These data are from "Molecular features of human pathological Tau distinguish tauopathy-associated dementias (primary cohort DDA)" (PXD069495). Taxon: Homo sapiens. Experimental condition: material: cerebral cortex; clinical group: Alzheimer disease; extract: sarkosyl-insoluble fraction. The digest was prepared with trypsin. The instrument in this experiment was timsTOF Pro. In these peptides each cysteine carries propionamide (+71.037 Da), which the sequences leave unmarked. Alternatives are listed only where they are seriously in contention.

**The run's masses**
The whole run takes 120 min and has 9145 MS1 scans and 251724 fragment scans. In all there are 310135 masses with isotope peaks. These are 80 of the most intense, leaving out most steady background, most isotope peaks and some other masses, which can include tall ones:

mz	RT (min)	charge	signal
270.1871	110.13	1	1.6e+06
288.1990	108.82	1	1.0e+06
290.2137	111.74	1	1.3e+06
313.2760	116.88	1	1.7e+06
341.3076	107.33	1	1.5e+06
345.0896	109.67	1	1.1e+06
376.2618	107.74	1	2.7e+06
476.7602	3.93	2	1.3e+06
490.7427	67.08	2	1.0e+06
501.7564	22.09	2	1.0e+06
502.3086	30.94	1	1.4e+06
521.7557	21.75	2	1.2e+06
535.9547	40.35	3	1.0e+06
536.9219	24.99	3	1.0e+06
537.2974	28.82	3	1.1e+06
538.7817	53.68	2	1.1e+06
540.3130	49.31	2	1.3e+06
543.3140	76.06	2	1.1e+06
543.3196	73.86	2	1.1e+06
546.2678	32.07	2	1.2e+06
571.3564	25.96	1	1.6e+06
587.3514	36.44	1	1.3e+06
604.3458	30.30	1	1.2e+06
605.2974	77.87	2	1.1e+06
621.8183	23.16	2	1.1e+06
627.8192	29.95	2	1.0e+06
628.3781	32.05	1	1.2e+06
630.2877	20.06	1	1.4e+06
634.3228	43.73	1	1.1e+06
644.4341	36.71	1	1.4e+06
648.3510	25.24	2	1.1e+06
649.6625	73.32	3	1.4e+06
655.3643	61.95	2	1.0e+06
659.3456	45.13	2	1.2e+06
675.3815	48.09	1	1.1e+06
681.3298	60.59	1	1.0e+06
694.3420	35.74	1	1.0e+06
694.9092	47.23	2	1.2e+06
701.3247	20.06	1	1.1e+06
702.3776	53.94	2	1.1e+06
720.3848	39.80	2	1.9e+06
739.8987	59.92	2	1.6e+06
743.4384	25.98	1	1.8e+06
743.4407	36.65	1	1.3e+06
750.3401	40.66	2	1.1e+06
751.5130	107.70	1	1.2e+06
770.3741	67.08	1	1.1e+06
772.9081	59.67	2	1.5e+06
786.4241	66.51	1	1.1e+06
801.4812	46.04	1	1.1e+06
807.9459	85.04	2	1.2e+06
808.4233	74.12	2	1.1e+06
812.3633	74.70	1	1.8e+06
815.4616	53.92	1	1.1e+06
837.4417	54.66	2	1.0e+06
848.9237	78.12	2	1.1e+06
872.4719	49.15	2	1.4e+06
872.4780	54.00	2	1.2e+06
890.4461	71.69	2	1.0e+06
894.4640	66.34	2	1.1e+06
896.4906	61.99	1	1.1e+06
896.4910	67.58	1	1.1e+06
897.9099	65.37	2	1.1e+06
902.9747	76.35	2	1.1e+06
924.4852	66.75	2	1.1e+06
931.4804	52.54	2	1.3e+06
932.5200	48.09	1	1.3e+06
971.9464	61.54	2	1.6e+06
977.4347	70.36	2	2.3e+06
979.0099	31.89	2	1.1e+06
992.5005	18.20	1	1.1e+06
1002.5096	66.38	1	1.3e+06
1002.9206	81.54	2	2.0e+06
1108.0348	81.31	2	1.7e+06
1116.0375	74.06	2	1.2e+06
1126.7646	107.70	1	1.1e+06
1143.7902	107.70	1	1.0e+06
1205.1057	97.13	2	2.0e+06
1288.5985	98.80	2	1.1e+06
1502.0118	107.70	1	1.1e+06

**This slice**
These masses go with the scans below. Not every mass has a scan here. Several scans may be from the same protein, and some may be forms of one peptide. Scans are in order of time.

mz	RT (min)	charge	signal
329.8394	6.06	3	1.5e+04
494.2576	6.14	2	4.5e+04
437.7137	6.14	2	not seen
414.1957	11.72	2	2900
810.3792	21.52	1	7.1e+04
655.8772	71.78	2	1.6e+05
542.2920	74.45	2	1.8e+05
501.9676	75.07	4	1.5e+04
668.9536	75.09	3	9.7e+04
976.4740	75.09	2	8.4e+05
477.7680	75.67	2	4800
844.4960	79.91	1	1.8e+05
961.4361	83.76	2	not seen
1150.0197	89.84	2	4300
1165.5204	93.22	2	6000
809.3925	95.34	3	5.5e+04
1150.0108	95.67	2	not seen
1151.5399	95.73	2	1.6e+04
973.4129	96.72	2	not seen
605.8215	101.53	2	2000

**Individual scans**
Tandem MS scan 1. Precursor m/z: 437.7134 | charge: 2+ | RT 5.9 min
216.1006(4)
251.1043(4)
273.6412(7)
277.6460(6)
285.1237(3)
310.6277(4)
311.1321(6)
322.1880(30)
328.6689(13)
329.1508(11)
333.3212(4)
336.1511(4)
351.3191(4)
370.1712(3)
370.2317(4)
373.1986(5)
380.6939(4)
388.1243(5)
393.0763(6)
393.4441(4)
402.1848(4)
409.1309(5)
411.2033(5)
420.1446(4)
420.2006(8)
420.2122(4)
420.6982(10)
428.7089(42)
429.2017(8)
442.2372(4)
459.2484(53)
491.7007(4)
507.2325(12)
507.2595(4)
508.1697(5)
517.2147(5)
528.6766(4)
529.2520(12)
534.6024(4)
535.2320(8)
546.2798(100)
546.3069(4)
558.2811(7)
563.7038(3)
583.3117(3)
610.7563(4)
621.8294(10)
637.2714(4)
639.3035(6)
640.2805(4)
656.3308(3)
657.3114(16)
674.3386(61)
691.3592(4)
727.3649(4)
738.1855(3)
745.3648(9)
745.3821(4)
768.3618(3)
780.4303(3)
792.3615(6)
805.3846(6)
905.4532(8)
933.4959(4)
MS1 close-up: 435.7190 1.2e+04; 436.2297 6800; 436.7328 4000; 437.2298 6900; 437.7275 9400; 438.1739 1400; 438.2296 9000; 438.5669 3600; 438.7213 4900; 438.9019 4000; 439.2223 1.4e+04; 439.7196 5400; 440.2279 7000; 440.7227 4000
Peptide call: EAQSHFR
Estimated probability: 99%
Lower-ranked matches: none
From: Spectrin alpha chain, non-erythrocytic 1 (SPTAN1, Q13813)
Assignments:
y2 322.1880
y3 459.2484
y4 546.2798
y4^2 273.6412
y5 674.3386
y6 745.3821
b3 329.1508
y4-NH3 529.2520
y5-H2O 656.3308
y5-NH3 657.3114
y5-H2O^2 328.6689
y6-H2O 727.3649
b3-H2O 311.1321
b5-H2O 535.2320
precursor-H2O^2 428.7089
precursor-NH3^2 429.2017
int(QS) 216.1006

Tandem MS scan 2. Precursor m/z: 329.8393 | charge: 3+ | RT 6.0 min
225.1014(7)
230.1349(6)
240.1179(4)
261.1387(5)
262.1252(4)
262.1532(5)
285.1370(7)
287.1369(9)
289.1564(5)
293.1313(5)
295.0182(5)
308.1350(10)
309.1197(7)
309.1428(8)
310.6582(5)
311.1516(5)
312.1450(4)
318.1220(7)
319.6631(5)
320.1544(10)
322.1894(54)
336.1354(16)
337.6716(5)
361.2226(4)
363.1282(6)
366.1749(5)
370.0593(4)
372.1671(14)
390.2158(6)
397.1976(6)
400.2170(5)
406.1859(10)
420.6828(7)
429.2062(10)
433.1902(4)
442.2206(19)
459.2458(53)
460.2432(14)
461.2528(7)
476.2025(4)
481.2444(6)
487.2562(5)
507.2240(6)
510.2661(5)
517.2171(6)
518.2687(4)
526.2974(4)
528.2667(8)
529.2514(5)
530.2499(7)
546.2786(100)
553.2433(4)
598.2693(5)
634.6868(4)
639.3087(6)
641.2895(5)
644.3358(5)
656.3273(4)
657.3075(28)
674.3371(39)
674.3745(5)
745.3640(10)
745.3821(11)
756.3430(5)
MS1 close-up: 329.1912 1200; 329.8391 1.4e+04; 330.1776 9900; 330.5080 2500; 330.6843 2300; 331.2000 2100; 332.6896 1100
Compared with scan 1, the neutral mass is about 113.08 Da heavier. Recurring here: that scan's y2, y3, y4, y5 and y6.
Peptide call: LEAQSHFR
Estimated probability: 99%
Lower-ranked matches: none
From: Spectrin alpha chain, non-erythrocytic 1 (SPTAN1, Q13813)
Assignments:
y2 322.1894
y3 459.2458
y4 546.2786
y5 674.3371
y5^2 337.6716
y6 745.3821
y3-NH3 442.2206
y4-H2O 528.2667
y5-H2O 656.3273
y5-NH3 657.3075
int(HF) 285.1370
int(AQS) 287.1369
int(SHF) 372.1671

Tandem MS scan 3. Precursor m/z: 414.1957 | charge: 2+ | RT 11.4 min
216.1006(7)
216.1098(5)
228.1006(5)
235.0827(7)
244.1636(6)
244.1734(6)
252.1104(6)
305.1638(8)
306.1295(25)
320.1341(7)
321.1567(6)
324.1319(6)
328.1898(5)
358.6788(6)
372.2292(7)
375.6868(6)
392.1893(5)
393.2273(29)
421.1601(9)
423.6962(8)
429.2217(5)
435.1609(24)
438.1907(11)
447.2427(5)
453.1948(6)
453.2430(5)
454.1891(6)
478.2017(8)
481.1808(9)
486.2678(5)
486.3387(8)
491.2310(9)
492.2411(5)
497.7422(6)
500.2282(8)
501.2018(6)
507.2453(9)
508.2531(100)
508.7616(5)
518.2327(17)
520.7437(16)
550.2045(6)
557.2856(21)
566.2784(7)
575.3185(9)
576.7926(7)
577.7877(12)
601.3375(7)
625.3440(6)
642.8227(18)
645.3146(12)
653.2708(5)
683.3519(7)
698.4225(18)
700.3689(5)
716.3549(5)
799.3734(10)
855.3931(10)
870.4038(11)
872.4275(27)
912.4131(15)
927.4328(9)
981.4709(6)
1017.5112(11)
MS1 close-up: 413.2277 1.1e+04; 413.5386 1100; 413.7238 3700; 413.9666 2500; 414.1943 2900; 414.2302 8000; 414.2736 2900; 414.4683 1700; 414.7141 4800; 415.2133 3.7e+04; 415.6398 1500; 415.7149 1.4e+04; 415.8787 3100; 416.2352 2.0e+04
Peptide call: [Glu->pyro-Glu]-EAHDAFR
Estimated probability: 85%
Lower-ranked matches: none
From: Spectrin alpha chain, non-erythrocytic 1 (SPTAN1, Q13813)
Assignments:
y3 393.2273
y4 508.2531
y5 645.3146
y6 716.3549
y6^2 358.6788
b3 320.1341
b4 435.1609
b6 653.2708
y2-NH3 305.1638
y4-NH3 491.2310
int(AHD) 324.1319

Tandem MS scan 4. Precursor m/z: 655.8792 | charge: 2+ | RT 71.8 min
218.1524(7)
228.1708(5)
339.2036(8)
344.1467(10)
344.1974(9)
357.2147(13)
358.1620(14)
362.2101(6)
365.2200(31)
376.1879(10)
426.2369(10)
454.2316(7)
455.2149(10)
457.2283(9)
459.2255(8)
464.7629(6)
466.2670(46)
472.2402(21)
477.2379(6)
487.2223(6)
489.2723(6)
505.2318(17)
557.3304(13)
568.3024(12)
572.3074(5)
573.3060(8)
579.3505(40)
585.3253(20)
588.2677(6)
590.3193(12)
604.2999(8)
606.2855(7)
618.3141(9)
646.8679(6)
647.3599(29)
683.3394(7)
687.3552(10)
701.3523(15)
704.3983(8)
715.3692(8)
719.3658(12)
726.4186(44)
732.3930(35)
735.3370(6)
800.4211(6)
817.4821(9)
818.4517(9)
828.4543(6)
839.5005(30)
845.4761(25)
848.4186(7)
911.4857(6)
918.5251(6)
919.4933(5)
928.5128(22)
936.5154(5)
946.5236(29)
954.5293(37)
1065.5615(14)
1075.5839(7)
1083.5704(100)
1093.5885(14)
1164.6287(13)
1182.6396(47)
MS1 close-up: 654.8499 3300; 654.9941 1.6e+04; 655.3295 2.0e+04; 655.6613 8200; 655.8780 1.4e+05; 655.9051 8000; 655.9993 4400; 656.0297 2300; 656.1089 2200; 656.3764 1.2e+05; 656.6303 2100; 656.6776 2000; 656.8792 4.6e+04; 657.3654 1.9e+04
Peptide call: KVEDLFLTFAK
Estimated probability: 99%
Lower-ranked matches: none
From: Spectrin alpha chain, non-erythrocytic 1 (SPTAN1, Q13813)
Assignments:
y2 218.1524
y3 365.2200
y4 466.2670
y5 579.3505
y6 726.4186
y7 839.5005
y8 954.5293
y9 1083.5704
y10 1182.6396
b2 228.1708
b3 357.2147
b4 472.2402
b5 585.3253
b6 732.3930
b7 845.4761
b8 946.5236
b9 1093.5885
b10 1164.6287
y8-H2O 936.5154
y9-H2O 1065.5615
b3-H2O 339.2036
b4-H2O 454.2316
b4-NH3 455.2149
b5-NH3 568.3024
b6-NH3 715.3692
b7-NH3 828.4543
b8-H2O 928.5128
b8-H2O^2 464.7629
b9-H2O 1075.5839
a5 557.3304
a6 704.3983
a7 817.4821
a8 918.5251
precursor-H2O^2 646.8679
precursor-NH3^2 647.3599
int(VED) 344.1467
int(FLT-H2O) 344.1974
int(EDL) 358.1620
int(FLT) 362.2101
int(DLF) 376.1879
int(VEDL) 457.2283
int(DLFL) 489.2723
int(EDLF) 505.2318

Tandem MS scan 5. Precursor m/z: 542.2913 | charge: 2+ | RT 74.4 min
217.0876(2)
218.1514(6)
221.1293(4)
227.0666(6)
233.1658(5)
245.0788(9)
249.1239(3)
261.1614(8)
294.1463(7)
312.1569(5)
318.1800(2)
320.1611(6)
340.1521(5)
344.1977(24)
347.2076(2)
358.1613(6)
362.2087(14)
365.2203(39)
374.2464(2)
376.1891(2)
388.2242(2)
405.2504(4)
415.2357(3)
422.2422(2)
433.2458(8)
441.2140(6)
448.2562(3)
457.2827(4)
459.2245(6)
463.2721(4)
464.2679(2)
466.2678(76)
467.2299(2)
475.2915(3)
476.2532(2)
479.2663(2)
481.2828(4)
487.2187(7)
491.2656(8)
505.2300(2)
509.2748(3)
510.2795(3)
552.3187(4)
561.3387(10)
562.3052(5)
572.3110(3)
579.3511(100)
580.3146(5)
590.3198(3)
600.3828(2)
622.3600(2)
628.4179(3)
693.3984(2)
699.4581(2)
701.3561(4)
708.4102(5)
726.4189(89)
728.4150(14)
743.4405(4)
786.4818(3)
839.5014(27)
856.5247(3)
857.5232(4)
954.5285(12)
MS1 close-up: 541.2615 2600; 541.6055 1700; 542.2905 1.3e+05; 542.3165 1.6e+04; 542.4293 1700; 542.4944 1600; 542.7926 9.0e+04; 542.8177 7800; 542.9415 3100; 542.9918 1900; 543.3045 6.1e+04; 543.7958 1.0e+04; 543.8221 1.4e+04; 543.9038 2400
Compared with scan 4, this peptide measures about 227.18 Da lighter. The peaks in common include scan 4's y2, y3, y4, y5, y6, y7 and y8. Shifted by that mass: that scan's b6 to 505.2300 (b4 here).
Peptide call: EDLFLTFAK
Estimated probability: 99%
Lower-ranked matches: none
From: Spectrin alpha chain, non-erythrocytic 1 (SPTAN1, Q13813)
Assignments:
y2 218.1514
y3 365.2203
y4 466.2678
y5 579.3511
y6 726.4189
y7 839.5014
y8 954.5285
b2 245.0788
b3 358.1613
b4 505.2300
y3-H2O 347.2076
y4-H2O 448.2562
y5-H2O 561.3387
y6-H2O 708.4102
b2-H2O 227.0666
b3-H2O 340.1521
b4-H2O 487.2187
b6-H2O 701.3561
int(TF-CO) 221.1293
int(LF-CO) 233.1658
int(TF) 249.1239
int(LF) 261.1614
int(TFA) 320.1611
int(FLT-H2O) 344.1977
int(FLT) 362.2087
int(LFL) 374.2464
int(DLF) 376.1891
int(LTFA) 433.2458
int(LFLT) 475.2915
int(FLTF) 509.2748

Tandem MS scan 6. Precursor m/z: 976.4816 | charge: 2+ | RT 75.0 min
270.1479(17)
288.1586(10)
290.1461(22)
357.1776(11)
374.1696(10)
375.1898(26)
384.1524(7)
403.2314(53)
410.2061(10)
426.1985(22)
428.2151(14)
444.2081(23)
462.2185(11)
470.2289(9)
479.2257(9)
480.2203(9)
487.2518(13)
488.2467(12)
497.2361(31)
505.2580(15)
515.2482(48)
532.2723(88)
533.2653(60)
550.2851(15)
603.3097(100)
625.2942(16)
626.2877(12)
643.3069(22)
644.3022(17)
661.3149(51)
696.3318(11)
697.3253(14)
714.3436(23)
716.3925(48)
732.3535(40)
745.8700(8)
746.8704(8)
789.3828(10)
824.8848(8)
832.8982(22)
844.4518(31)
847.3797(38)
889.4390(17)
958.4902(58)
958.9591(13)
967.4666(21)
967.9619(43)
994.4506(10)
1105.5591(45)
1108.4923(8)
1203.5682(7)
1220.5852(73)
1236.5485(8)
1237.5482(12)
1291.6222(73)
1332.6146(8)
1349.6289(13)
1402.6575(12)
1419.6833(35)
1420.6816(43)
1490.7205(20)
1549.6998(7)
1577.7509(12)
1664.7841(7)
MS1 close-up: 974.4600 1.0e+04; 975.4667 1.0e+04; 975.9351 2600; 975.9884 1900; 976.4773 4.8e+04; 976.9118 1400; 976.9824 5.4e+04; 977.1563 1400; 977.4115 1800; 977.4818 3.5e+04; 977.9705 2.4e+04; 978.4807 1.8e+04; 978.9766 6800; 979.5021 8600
Peptide call: SSLSSAQADFNQLAELDR
Estimated probability: 99%
Lower-ranked matches: none
From: Spectrin alpha chain, non-erythrocytic 1 (SPTAN1, Q13813)
Assignments:
y2 290.1461
y3 403.2314
y4 532.2723
y5 603.3097
y6 716.3925
y7 844.4518
y8 958.4902
y9 1105.5591
y10 1220.5852
y11 1291.6222
y12 1419.6833
y13 1490.7205
y13^2 745.8700
y14 1577.7509
y14^2 789.3828
y15 1664.7841
y15^2 832.8982
y16^2 889.4390
b3 288.1586
b4 375.1898
b5 462.2185
b7 661.3149
b8 732.3535
b9 847.3797
b10 994.4506
b11 1108.4923
b12 1236.5485
b13 1349.6289
b14 1420.6816
b15 1549.6998
y10-NH3 1203.5682
b3-H2O 270.1479
b4-H2O 357.1776
b5-H2O 444.2081
b6-H2O 515.2482
b7-H2O 643.3069
b8-H2O 714.3436
b13-NH3 1332.6146
b14-H2O 1402.6575
precursor-H2O^2 967.4666
precursor-NH3^2 967.9619
int(SSAQ) 374.1696
b12 13C 1237.5482

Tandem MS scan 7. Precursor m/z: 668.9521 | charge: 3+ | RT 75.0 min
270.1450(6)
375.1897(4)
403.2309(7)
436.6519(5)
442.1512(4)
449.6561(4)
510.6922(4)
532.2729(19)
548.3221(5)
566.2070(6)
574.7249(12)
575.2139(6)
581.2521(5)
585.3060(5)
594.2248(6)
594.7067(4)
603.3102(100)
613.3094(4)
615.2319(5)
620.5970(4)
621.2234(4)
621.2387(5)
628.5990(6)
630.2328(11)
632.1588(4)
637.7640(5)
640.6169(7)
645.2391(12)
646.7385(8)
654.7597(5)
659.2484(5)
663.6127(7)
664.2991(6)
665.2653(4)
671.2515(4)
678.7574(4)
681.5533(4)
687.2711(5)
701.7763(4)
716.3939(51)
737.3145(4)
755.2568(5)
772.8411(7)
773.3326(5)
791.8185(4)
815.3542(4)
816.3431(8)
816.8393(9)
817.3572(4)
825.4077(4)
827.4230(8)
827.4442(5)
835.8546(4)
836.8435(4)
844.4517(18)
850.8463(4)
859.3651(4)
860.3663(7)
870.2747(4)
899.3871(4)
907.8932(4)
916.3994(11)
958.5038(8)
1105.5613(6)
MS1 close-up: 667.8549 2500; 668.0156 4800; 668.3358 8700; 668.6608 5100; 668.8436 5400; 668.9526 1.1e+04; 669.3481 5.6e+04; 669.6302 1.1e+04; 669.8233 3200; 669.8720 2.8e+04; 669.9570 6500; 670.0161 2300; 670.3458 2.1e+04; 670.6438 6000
Compared with scan 6, this peptide measures about 52.89 Da heavier. Shared peaks include that scan's b4, y3, y4, y5, y6, y7, y8 and y9.
Peptide call: SSLSSAQADFNQLAELDR, carrying an iron(III) ion in place of three protons (+52.911 Da) at an undetermined site
Estimated probability: 90%
Lower-ranked matches: none
From: Spectrin alpha chain, non-erythrocytic 1 (SPTAN1, Q13813)
Assignments:
y3 403.2309
y4 532.2729
y5 603.3102
y6 716.3939
y7 844.4517
y8 958.5038
y9 1105.5613
b4 375.1897
y5-H2O 585.3060
y7-NH3 827.4230
y15-NH3^2 850.8463
b3-H2O 270.1450

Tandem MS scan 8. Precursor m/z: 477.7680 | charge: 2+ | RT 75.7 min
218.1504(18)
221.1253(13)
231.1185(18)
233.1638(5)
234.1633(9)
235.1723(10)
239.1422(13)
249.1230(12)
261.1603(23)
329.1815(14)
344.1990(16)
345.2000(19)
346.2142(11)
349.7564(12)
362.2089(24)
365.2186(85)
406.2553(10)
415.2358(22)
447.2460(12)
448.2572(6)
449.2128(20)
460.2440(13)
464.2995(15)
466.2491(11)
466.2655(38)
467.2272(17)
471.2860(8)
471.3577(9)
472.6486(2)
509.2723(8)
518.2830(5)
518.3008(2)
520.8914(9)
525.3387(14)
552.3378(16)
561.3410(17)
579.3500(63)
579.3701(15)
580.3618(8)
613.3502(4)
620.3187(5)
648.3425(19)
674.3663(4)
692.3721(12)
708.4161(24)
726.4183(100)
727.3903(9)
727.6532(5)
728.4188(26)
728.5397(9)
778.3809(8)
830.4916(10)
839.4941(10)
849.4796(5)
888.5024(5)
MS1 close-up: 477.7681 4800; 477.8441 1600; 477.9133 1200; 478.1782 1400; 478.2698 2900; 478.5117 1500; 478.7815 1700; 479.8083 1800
Against scan 5, the neutral mass is about 129.05 Da lighter. The peaks in common include that scan's y2, y3, y4, y5 and y6.
Peptide call: DLFLTFAK
Estimated probability: 99%
Lower-ranked matches: none
From: Spectrin alpha chain, non-erythrocytic 1 (SPTAN1, Q13813)
Assignments:
y2 218.1504
y3 365.2186
y4 466.2655
y5 579.3500
y6 726.4183
y4-H2O 448.2572
y5-H2O 561.3410
int(LF-CO) 233.1638
int(TF) 249.1230
int(LF) 261.1603
int(FLT-H2O) 344.1990
int(FLT) 362.2089
int(FLTF) 509.2723

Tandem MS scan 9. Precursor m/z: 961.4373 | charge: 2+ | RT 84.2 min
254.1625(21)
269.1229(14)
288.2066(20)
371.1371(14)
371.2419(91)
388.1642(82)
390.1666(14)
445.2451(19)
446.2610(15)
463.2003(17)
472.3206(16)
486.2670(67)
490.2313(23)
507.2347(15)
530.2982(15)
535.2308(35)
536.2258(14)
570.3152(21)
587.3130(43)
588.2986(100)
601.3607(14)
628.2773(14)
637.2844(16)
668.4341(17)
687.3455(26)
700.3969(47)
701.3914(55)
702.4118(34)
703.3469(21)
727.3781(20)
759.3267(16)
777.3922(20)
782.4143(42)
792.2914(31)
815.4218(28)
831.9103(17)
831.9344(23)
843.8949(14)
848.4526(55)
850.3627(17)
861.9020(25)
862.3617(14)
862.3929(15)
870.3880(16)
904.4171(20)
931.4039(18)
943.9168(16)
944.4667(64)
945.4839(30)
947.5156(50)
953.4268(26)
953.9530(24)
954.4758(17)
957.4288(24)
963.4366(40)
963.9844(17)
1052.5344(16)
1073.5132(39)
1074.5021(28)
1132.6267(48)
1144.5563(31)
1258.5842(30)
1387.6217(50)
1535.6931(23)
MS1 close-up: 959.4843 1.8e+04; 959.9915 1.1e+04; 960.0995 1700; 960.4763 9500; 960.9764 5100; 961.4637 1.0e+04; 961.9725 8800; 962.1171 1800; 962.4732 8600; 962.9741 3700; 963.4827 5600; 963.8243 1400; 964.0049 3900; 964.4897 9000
Peptide call: NSWFENAEEDLTDPVR
Estimated probability: 99%
Lower-ranked matches: none
From: Spectrin alpha chain, non-erythrocytic 1 (SPTAN1, Q13813)
Assignments:
y3 371.2419
y4 486.2670
y5 587.3130
y6 700.3969
y7 815.4218
y8 944.4667
y9 1073.5132
y10 1144.5563
y11 1258.5842
y12 1387.6217
y15^2 904.4171
b3 388.1642
b4 535.2308
y13-NH3^2 759.3267
b3-NH3 371.1371
a4 507.2347
int(WFE) 463.2003

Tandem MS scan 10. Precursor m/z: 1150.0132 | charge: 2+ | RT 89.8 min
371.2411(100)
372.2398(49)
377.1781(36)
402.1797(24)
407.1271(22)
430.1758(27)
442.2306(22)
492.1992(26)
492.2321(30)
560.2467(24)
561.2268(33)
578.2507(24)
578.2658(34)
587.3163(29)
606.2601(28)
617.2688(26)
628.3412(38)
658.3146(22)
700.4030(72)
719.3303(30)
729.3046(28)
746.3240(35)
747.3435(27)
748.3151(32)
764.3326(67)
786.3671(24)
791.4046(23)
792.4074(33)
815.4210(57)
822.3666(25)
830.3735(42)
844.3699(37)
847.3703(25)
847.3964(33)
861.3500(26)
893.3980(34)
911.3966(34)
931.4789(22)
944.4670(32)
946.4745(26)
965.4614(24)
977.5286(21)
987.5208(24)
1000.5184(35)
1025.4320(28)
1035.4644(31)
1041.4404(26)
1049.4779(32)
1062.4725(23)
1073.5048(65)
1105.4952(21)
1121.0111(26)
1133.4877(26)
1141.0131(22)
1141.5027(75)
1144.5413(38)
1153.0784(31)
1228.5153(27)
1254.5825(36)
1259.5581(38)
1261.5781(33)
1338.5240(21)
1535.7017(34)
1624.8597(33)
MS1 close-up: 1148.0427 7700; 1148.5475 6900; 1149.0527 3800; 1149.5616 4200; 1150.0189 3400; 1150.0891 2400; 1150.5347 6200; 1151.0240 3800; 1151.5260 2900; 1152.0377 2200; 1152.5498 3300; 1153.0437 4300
Relative to scan 9, this peptide measures about 377.15 Da heavier. Recurring here: scan 9's y3, y5, y6, y7, y8, y9 and y10.
Peptide call: ASAFNSWFEN[Deamidated]AEEDLTDPVR
Estimated probability: 99%
Lower-ranked matches: none
From: Spectrin alpha chain, non-erythrocytic 1 (SPTAN1, Q13813)
Assignments:
y3 371.2411
y5 587.3163
y6 700.4030
y7 815.4210
y8 944.4670
y9 1073.5048
y10 1144.5413
y11 1259.5581
y13 1535.7017
y17^2 1035.4644
b4 377.1781
b6 578.2507
b7 764.3326
b8 911.3966
y18-NH3^2 1062.4725
y19-H2O^2 1105.4952
b6-H2O 560.2467
b6-NH3 561.2268
b7-H2O 746.3240
b8-H2O 893.3980
b12-NH3 1338.5240
precursor-H2O^2 1141.0131
precursor-NH3^2 1141.5027

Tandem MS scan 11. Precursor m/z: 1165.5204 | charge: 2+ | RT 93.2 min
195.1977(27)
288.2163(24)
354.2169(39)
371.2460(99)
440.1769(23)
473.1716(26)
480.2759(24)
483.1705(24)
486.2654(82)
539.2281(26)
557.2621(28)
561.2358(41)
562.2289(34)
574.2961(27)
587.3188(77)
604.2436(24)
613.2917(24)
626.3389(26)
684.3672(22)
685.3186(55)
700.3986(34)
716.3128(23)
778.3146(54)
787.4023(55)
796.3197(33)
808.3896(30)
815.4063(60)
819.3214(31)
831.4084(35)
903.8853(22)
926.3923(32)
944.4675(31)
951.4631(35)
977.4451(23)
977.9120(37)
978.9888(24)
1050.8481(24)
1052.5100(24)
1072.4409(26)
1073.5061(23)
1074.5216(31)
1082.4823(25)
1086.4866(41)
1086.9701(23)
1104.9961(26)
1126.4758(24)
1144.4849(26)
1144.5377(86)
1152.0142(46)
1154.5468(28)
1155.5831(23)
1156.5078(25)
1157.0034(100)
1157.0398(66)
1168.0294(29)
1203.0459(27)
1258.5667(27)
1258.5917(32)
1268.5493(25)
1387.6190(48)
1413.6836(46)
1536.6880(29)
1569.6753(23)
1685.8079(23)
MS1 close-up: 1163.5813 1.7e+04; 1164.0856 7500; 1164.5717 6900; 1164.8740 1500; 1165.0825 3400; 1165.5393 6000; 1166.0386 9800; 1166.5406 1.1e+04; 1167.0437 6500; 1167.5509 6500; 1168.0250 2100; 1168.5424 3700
Against scan 10, the neutral mass is about 31.01 Da heavier. Shared peaks include scan 10's y3, y5, y6, y8, y9 and y10.
Peptide call: ASAFNSW[Dioxidation]FENAEEDLTDPVR
Estimated probability: 85%
Lower-ranked matches: none
From: Spectrin alpha chain, non-erythrocytic 1 (SPTAN1, Q13813)
Assignments:
y3 371.2460
y4 486.2654
y5 587.3188
y6 700.3986
y8 944.4675
y9 1073.5061
y10 1144.5377
y11 1258.5917
y12 1387.6190
y16^2 977.4451
y18^2 1086.4866
b7 796.3197
b9 1072.4409
y3-NH3 354.2169
y12-H2O^2 685.3186
b6-NH3 561.2358
b7-H2O 778.3146
precursor-H2O^2 1156.5078
precursor-NH3^2 1157.0034

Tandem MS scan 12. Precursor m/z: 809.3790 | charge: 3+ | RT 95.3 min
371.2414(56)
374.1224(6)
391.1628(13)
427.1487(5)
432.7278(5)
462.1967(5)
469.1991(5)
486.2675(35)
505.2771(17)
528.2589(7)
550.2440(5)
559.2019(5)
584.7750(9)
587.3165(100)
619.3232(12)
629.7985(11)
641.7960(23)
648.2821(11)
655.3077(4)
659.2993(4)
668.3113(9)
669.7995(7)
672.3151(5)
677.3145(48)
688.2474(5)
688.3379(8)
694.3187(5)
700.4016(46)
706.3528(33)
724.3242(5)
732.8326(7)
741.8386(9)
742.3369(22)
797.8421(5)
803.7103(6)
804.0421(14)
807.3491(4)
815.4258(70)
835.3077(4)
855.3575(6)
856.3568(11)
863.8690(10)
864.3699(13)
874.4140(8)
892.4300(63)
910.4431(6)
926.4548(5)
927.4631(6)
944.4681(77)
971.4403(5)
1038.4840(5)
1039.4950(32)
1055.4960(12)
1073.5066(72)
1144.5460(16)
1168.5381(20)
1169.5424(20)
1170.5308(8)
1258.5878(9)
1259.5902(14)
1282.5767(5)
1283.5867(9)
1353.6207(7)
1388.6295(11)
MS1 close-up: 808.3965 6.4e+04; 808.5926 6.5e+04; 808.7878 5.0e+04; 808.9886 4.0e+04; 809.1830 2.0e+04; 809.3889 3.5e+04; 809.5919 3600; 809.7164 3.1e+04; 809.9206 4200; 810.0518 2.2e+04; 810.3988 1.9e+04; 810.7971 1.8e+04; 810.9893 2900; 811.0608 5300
Against scan 9, this peptide measures about 504.26 Da heavier. Shared peaks include scan 9's y4, y5, y6, y7, y8, y9, y10 and y11. Moved by the same mass: scan 9's b3 to 892.4300 (b8 here), b4 to 1039.4950 (b9 here).
Peptide call: KASAFNSWFENAEEDLTDPVR
Estimated probability: 99%
Lower-ranked matches: none
From: Spectrin alpha chain, non-erythrocytic 1 (SPTAN1, Q13813)
Assignments:
y3 371.2414
y4 486.2675
y5 587.3165
y6 700.4016
y7 815.4258
y8 944.4681
y9 1073.5066
y10 1144.5460
y11 1258.5878
y11^2 629.7985
y12^2 694.3187
b5 505.2771
b6 619.3232
b7 706.3528
b8 892.4300
b9 1039.4950
b10 1168.5381
b10^2 584.7750
b11 1282.5767
b11^2 641.7960
b12 1353.6207
b12^2 677.3145
b13^2 741.8386
b15^2 863.8690
y8-H2O 926.4548
y9-H2O 1055.4960
y9-H2O^2 528.2589
b7-H2O 688.3379
b8-H2O 874.4140
b12-H2O^2 668.3113
b13-H2O^2 732.8326
b14-NH3^2 797.8421
b15-NH3^2 855.3575
precursor-NH3^3 803.7103
int(EED) 374.1224
int(FEN) 391.1628
int(FENA) 462.1967
precursor-NH3^3 13C 804.0421
b15^2 13C 864.3699
y8-H2O 13C 927.4631
b10 13C 1169.5424
y11 13C 1259.5902

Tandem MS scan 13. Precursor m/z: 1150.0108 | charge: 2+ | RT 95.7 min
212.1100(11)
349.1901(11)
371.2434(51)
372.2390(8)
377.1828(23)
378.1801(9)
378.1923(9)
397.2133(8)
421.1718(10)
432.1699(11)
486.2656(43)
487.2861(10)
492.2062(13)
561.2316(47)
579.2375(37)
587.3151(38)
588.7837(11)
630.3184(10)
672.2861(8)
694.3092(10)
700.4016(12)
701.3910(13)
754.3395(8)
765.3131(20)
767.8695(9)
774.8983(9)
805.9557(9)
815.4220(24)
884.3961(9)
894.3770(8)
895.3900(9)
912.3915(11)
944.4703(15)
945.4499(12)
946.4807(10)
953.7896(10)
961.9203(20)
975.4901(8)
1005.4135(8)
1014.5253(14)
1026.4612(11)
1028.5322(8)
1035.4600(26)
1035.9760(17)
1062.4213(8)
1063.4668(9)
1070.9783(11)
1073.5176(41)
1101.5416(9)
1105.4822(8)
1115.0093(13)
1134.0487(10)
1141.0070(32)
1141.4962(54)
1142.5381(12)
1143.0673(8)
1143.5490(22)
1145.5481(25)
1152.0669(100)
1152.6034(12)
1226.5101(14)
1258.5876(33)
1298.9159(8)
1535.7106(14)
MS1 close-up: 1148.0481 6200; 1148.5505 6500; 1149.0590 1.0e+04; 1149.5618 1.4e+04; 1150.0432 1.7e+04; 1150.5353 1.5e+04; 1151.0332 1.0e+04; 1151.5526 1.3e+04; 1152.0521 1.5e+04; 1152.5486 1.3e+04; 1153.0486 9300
The same precursor as scan 10, but 6 min later. A modification may sit on another residue here, which would move the fragments between the two sites. Shared peaks include scan 10's b4, y3, y5, y6, y7, y8, y9 and y17^2.
Peptide call: ASAFN[Deamidated]SWFENAEEDLTDPVR
Estimated probability: 99%
Lower-ranked matches: none
From: Spectrin alpha chain, non-erythrocytic 1 (SPTAN1, Q13813)
Assignments:
y3 371.2434
y4 486.2656
y5 587.3151
y6 700.4016
y7 815.4220
y8 944.4703
y9 1073.5176
y11 1258.5876
y12^2 694.3092
y13^2 767.8695
y16^2 961.9203
y17^2 1035.4600
y18^2 1070.9783
b4 377.1828
b5 492.2062
b6 579.2375
b7 765.3131
b8 912.3915
b11 1226.5101
y15-H2O^2 895.3900
y17-H2O^2 1026.4612
y19-H2O^2 1105.4822
b6-H2O 561.2316
b8-H2O 894.3770
a4 349.1901
a8 884.3961
precursor-H2O^2 1141.0070
precursor-NH3^2 1141.4962
int(SAFN[Deamidated]) 421.1718

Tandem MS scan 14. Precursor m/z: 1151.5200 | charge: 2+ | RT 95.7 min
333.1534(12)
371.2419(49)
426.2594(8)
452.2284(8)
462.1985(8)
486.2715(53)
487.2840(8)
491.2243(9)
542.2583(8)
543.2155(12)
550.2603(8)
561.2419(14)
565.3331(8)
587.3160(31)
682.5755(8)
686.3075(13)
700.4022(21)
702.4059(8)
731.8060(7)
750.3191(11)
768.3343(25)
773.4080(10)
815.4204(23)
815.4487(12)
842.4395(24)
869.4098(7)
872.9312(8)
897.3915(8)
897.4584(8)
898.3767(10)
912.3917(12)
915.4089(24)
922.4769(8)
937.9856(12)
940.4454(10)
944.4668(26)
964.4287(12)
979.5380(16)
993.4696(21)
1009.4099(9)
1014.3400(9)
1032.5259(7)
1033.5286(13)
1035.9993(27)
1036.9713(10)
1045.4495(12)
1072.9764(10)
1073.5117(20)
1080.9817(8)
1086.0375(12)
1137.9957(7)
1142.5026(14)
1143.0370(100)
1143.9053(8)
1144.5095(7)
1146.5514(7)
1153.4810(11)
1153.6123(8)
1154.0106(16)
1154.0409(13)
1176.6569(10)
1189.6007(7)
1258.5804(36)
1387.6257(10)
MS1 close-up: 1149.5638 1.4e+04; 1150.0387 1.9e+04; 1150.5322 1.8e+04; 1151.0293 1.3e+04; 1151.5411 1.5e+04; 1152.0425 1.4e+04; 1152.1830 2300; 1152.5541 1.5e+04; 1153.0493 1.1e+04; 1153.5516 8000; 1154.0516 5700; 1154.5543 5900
Compared with scan 10, the neutral mass is about 3.01 Da heavier. Shared peaks include that scan's y3, y5, y6, y7, y8 and y9. Shifted by that mass, divided by the ion's charge: that scan's y17^2 to 1036.9713.
Peptide call: ASAFNSW[Trp->Kynurenin]FENAEEDLTDPVR
Estimated probability: 90%
Lower-ranked matches: none
From: Spectrin alpha chain, non-erythrocytic 1 (SPTAN1, Q13813)
Assignments:
y3 371.2419
y4 486.2715
y5 587.3160
y6 700.4022
y7 815.4204
y8 944.4668
y9 1073.5117
y11 1258.5804
y12 1387.6257
y17^2 1036.9713
b5 491.2243
b7 768.3343
b8 915.4089
b7-H2O 750.3191
b8-H2O 897.3915
b8-NH3 898.3767
precursor-H2O^2 1142.5026
int(FENA) 462.1985

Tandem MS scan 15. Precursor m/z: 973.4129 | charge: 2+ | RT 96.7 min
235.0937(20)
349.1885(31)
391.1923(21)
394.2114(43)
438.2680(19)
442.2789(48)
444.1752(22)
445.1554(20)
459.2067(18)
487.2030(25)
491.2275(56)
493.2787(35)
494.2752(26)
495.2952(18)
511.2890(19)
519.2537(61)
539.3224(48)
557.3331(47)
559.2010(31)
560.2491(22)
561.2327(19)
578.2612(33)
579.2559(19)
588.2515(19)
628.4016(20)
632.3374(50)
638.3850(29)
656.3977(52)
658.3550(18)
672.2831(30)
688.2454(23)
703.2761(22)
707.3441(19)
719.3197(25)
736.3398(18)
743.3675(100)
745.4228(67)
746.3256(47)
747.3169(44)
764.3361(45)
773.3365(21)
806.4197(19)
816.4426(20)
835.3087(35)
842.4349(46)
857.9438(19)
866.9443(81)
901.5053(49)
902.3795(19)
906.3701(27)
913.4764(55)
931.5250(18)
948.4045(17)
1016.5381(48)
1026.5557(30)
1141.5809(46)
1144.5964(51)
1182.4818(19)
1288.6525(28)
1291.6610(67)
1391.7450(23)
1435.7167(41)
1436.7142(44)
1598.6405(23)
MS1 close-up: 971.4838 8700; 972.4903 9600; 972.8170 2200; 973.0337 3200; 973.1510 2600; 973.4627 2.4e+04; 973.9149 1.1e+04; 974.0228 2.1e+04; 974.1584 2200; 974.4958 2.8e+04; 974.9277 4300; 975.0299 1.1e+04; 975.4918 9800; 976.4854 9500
Compared with scan 10, this peptide measures about 353.20 Da lighter. Recurring here: that scan's b6 and b7. Shifted by that mass: scan 10's y11 to 906.3701 (y8 here), y13 to 1182.4818 (y10 here).
Peptide call: ASAFNSWFENAEEDLTD
Estimated probability: 90%
Lower-ranked matches: none
From: Spectrin alpha chain, non-erythrocytic 1 (SPTAN1, Q13813)
Assignments:
y2 235.0937
y8 906.3701
y10 1182.4818
b5 491.2275
b6 578.2612
b7 764.3361
b14 1598.6405
y6-H2O 703.2761
b6-H2O 560.2491
b6-NH3 561.2327
b7-H2O 746.3256
b7-NH3 747.3169
a7 736.3398

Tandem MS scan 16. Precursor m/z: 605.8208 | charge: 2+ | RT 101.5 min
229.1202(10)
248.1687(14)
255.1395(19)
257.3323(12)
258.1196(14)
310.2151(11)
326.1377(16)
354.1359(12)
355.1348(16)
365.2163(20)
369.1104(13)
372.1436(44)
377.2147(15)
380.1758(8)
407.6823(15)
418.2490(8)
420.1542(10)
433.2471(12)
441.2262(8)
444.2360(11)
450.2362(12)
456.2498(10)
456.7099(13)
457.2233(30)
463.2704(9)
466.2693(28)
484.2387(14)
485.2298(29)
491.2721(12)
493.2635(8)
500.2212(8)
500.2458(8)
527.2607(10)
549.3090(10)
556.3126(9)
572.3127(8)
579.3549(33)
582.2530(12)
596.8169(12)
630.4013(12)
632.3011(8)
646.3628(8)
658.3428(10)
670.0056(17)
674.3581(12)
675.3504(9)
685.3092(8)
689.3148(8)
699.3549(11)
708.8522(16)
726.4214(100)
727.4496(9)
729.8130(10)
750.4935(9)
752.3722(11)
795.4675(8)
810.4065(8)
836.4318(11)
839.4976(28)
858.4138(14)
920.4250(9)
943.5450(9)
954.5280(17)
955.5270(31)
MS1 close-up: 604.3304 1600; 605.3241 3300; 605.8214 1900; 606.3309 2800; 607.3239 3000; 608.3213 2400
Compared with scan 4, this peptide measures about 100.12 Da lighter. Recurring here: scan 4's y3, y4, y5, y6, y7 and y8.
Peptide call: [Formyl]-VEDLFLTFAK
Estimated probability: 90%
Lower-ranked matches: none
From: Spectrin alpha chain, non-erythrocytic 1 (SPTAN1, Q13813)
Assignments:
y3 365.2163
y4 466.2693
y5 579.3549
y6 726.4214
y7 839.4976
y8 954.5280
b3 372.1436
b4 485.2298
b5 632.3011
b3-H2O 354.1359
a2 229.1202
precursor-H2O^2 596.8169
int(LTFA) 433.2471

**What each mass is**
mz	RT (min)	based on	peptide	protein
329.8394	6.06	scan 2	LEAQSHFR	SPTAN1
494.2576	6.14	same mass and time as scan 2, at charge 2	LEAQSHFR	SPTAN1
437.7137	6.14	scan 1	EAQSHFR	SPTAN1
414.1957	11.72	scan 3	[Glu->pyro-Glu]-EAHDAFR	SPTAN1
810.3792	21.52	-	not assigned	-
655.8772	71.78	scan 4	KVEDLFLTFAK	SPTAN1
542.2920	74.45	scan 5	EDLFLTFAK	SPTAN1
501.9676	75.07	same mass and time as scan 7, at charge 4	SSLSSAQADFNQLAELDR with an iron(III) ion in place of three protons (+52.911 Da) (unlocalised)	SPTAN1
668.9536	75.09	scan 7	SSLSSAQADFNQLAELDR with an iron(III) ion in place of three protons (+52.911 Da); the site is not settled	SPTAN1
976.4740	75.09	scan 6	SSLSSAQADFNQLAELDR	SPTAN1
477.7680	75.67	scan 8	DLFLTFAK	SPTAN1
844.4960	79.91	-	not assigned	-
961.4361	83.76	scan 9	NSWFENAEEDLTDPVR	SPTAN1
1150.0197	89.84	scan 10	ASAFNSWFEN[Deamidated]AEEDLTDPVR	SPTAN1
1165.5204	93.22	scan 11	ASAFNSW[Dioxidation]FENAEEDLTDPVR	SPTAN1
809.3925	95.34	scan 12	KASAFNSWFENAEEDLTDPVR	SPTAN1
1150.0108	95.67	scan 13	ASAFN[Deamidated]SWFENAEEDLTDPVR	SPTAN1
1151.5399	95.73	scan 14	ASAFNSW[Trp->Kynurenin]FENAEEDLTDPVR	SPTAN1
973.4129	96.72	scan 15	ASAFNSWFENAEEDLTD	SPTAN1
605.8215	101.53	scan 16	[Formyl]-VEDLFLTFAK	SPTAN1

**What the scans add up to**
- Scans 1, 2, 3, 4, 5, 6, 7, 8, 9, 10, 11, 12, 13, 14, 15 and 16: 12 peptides of Spectrin alpha chain, non-erythrocytic 1 (SPTAN1, Q13813). These scans cover residues 2080-2119 and 2131-2155 of its 2472 residues.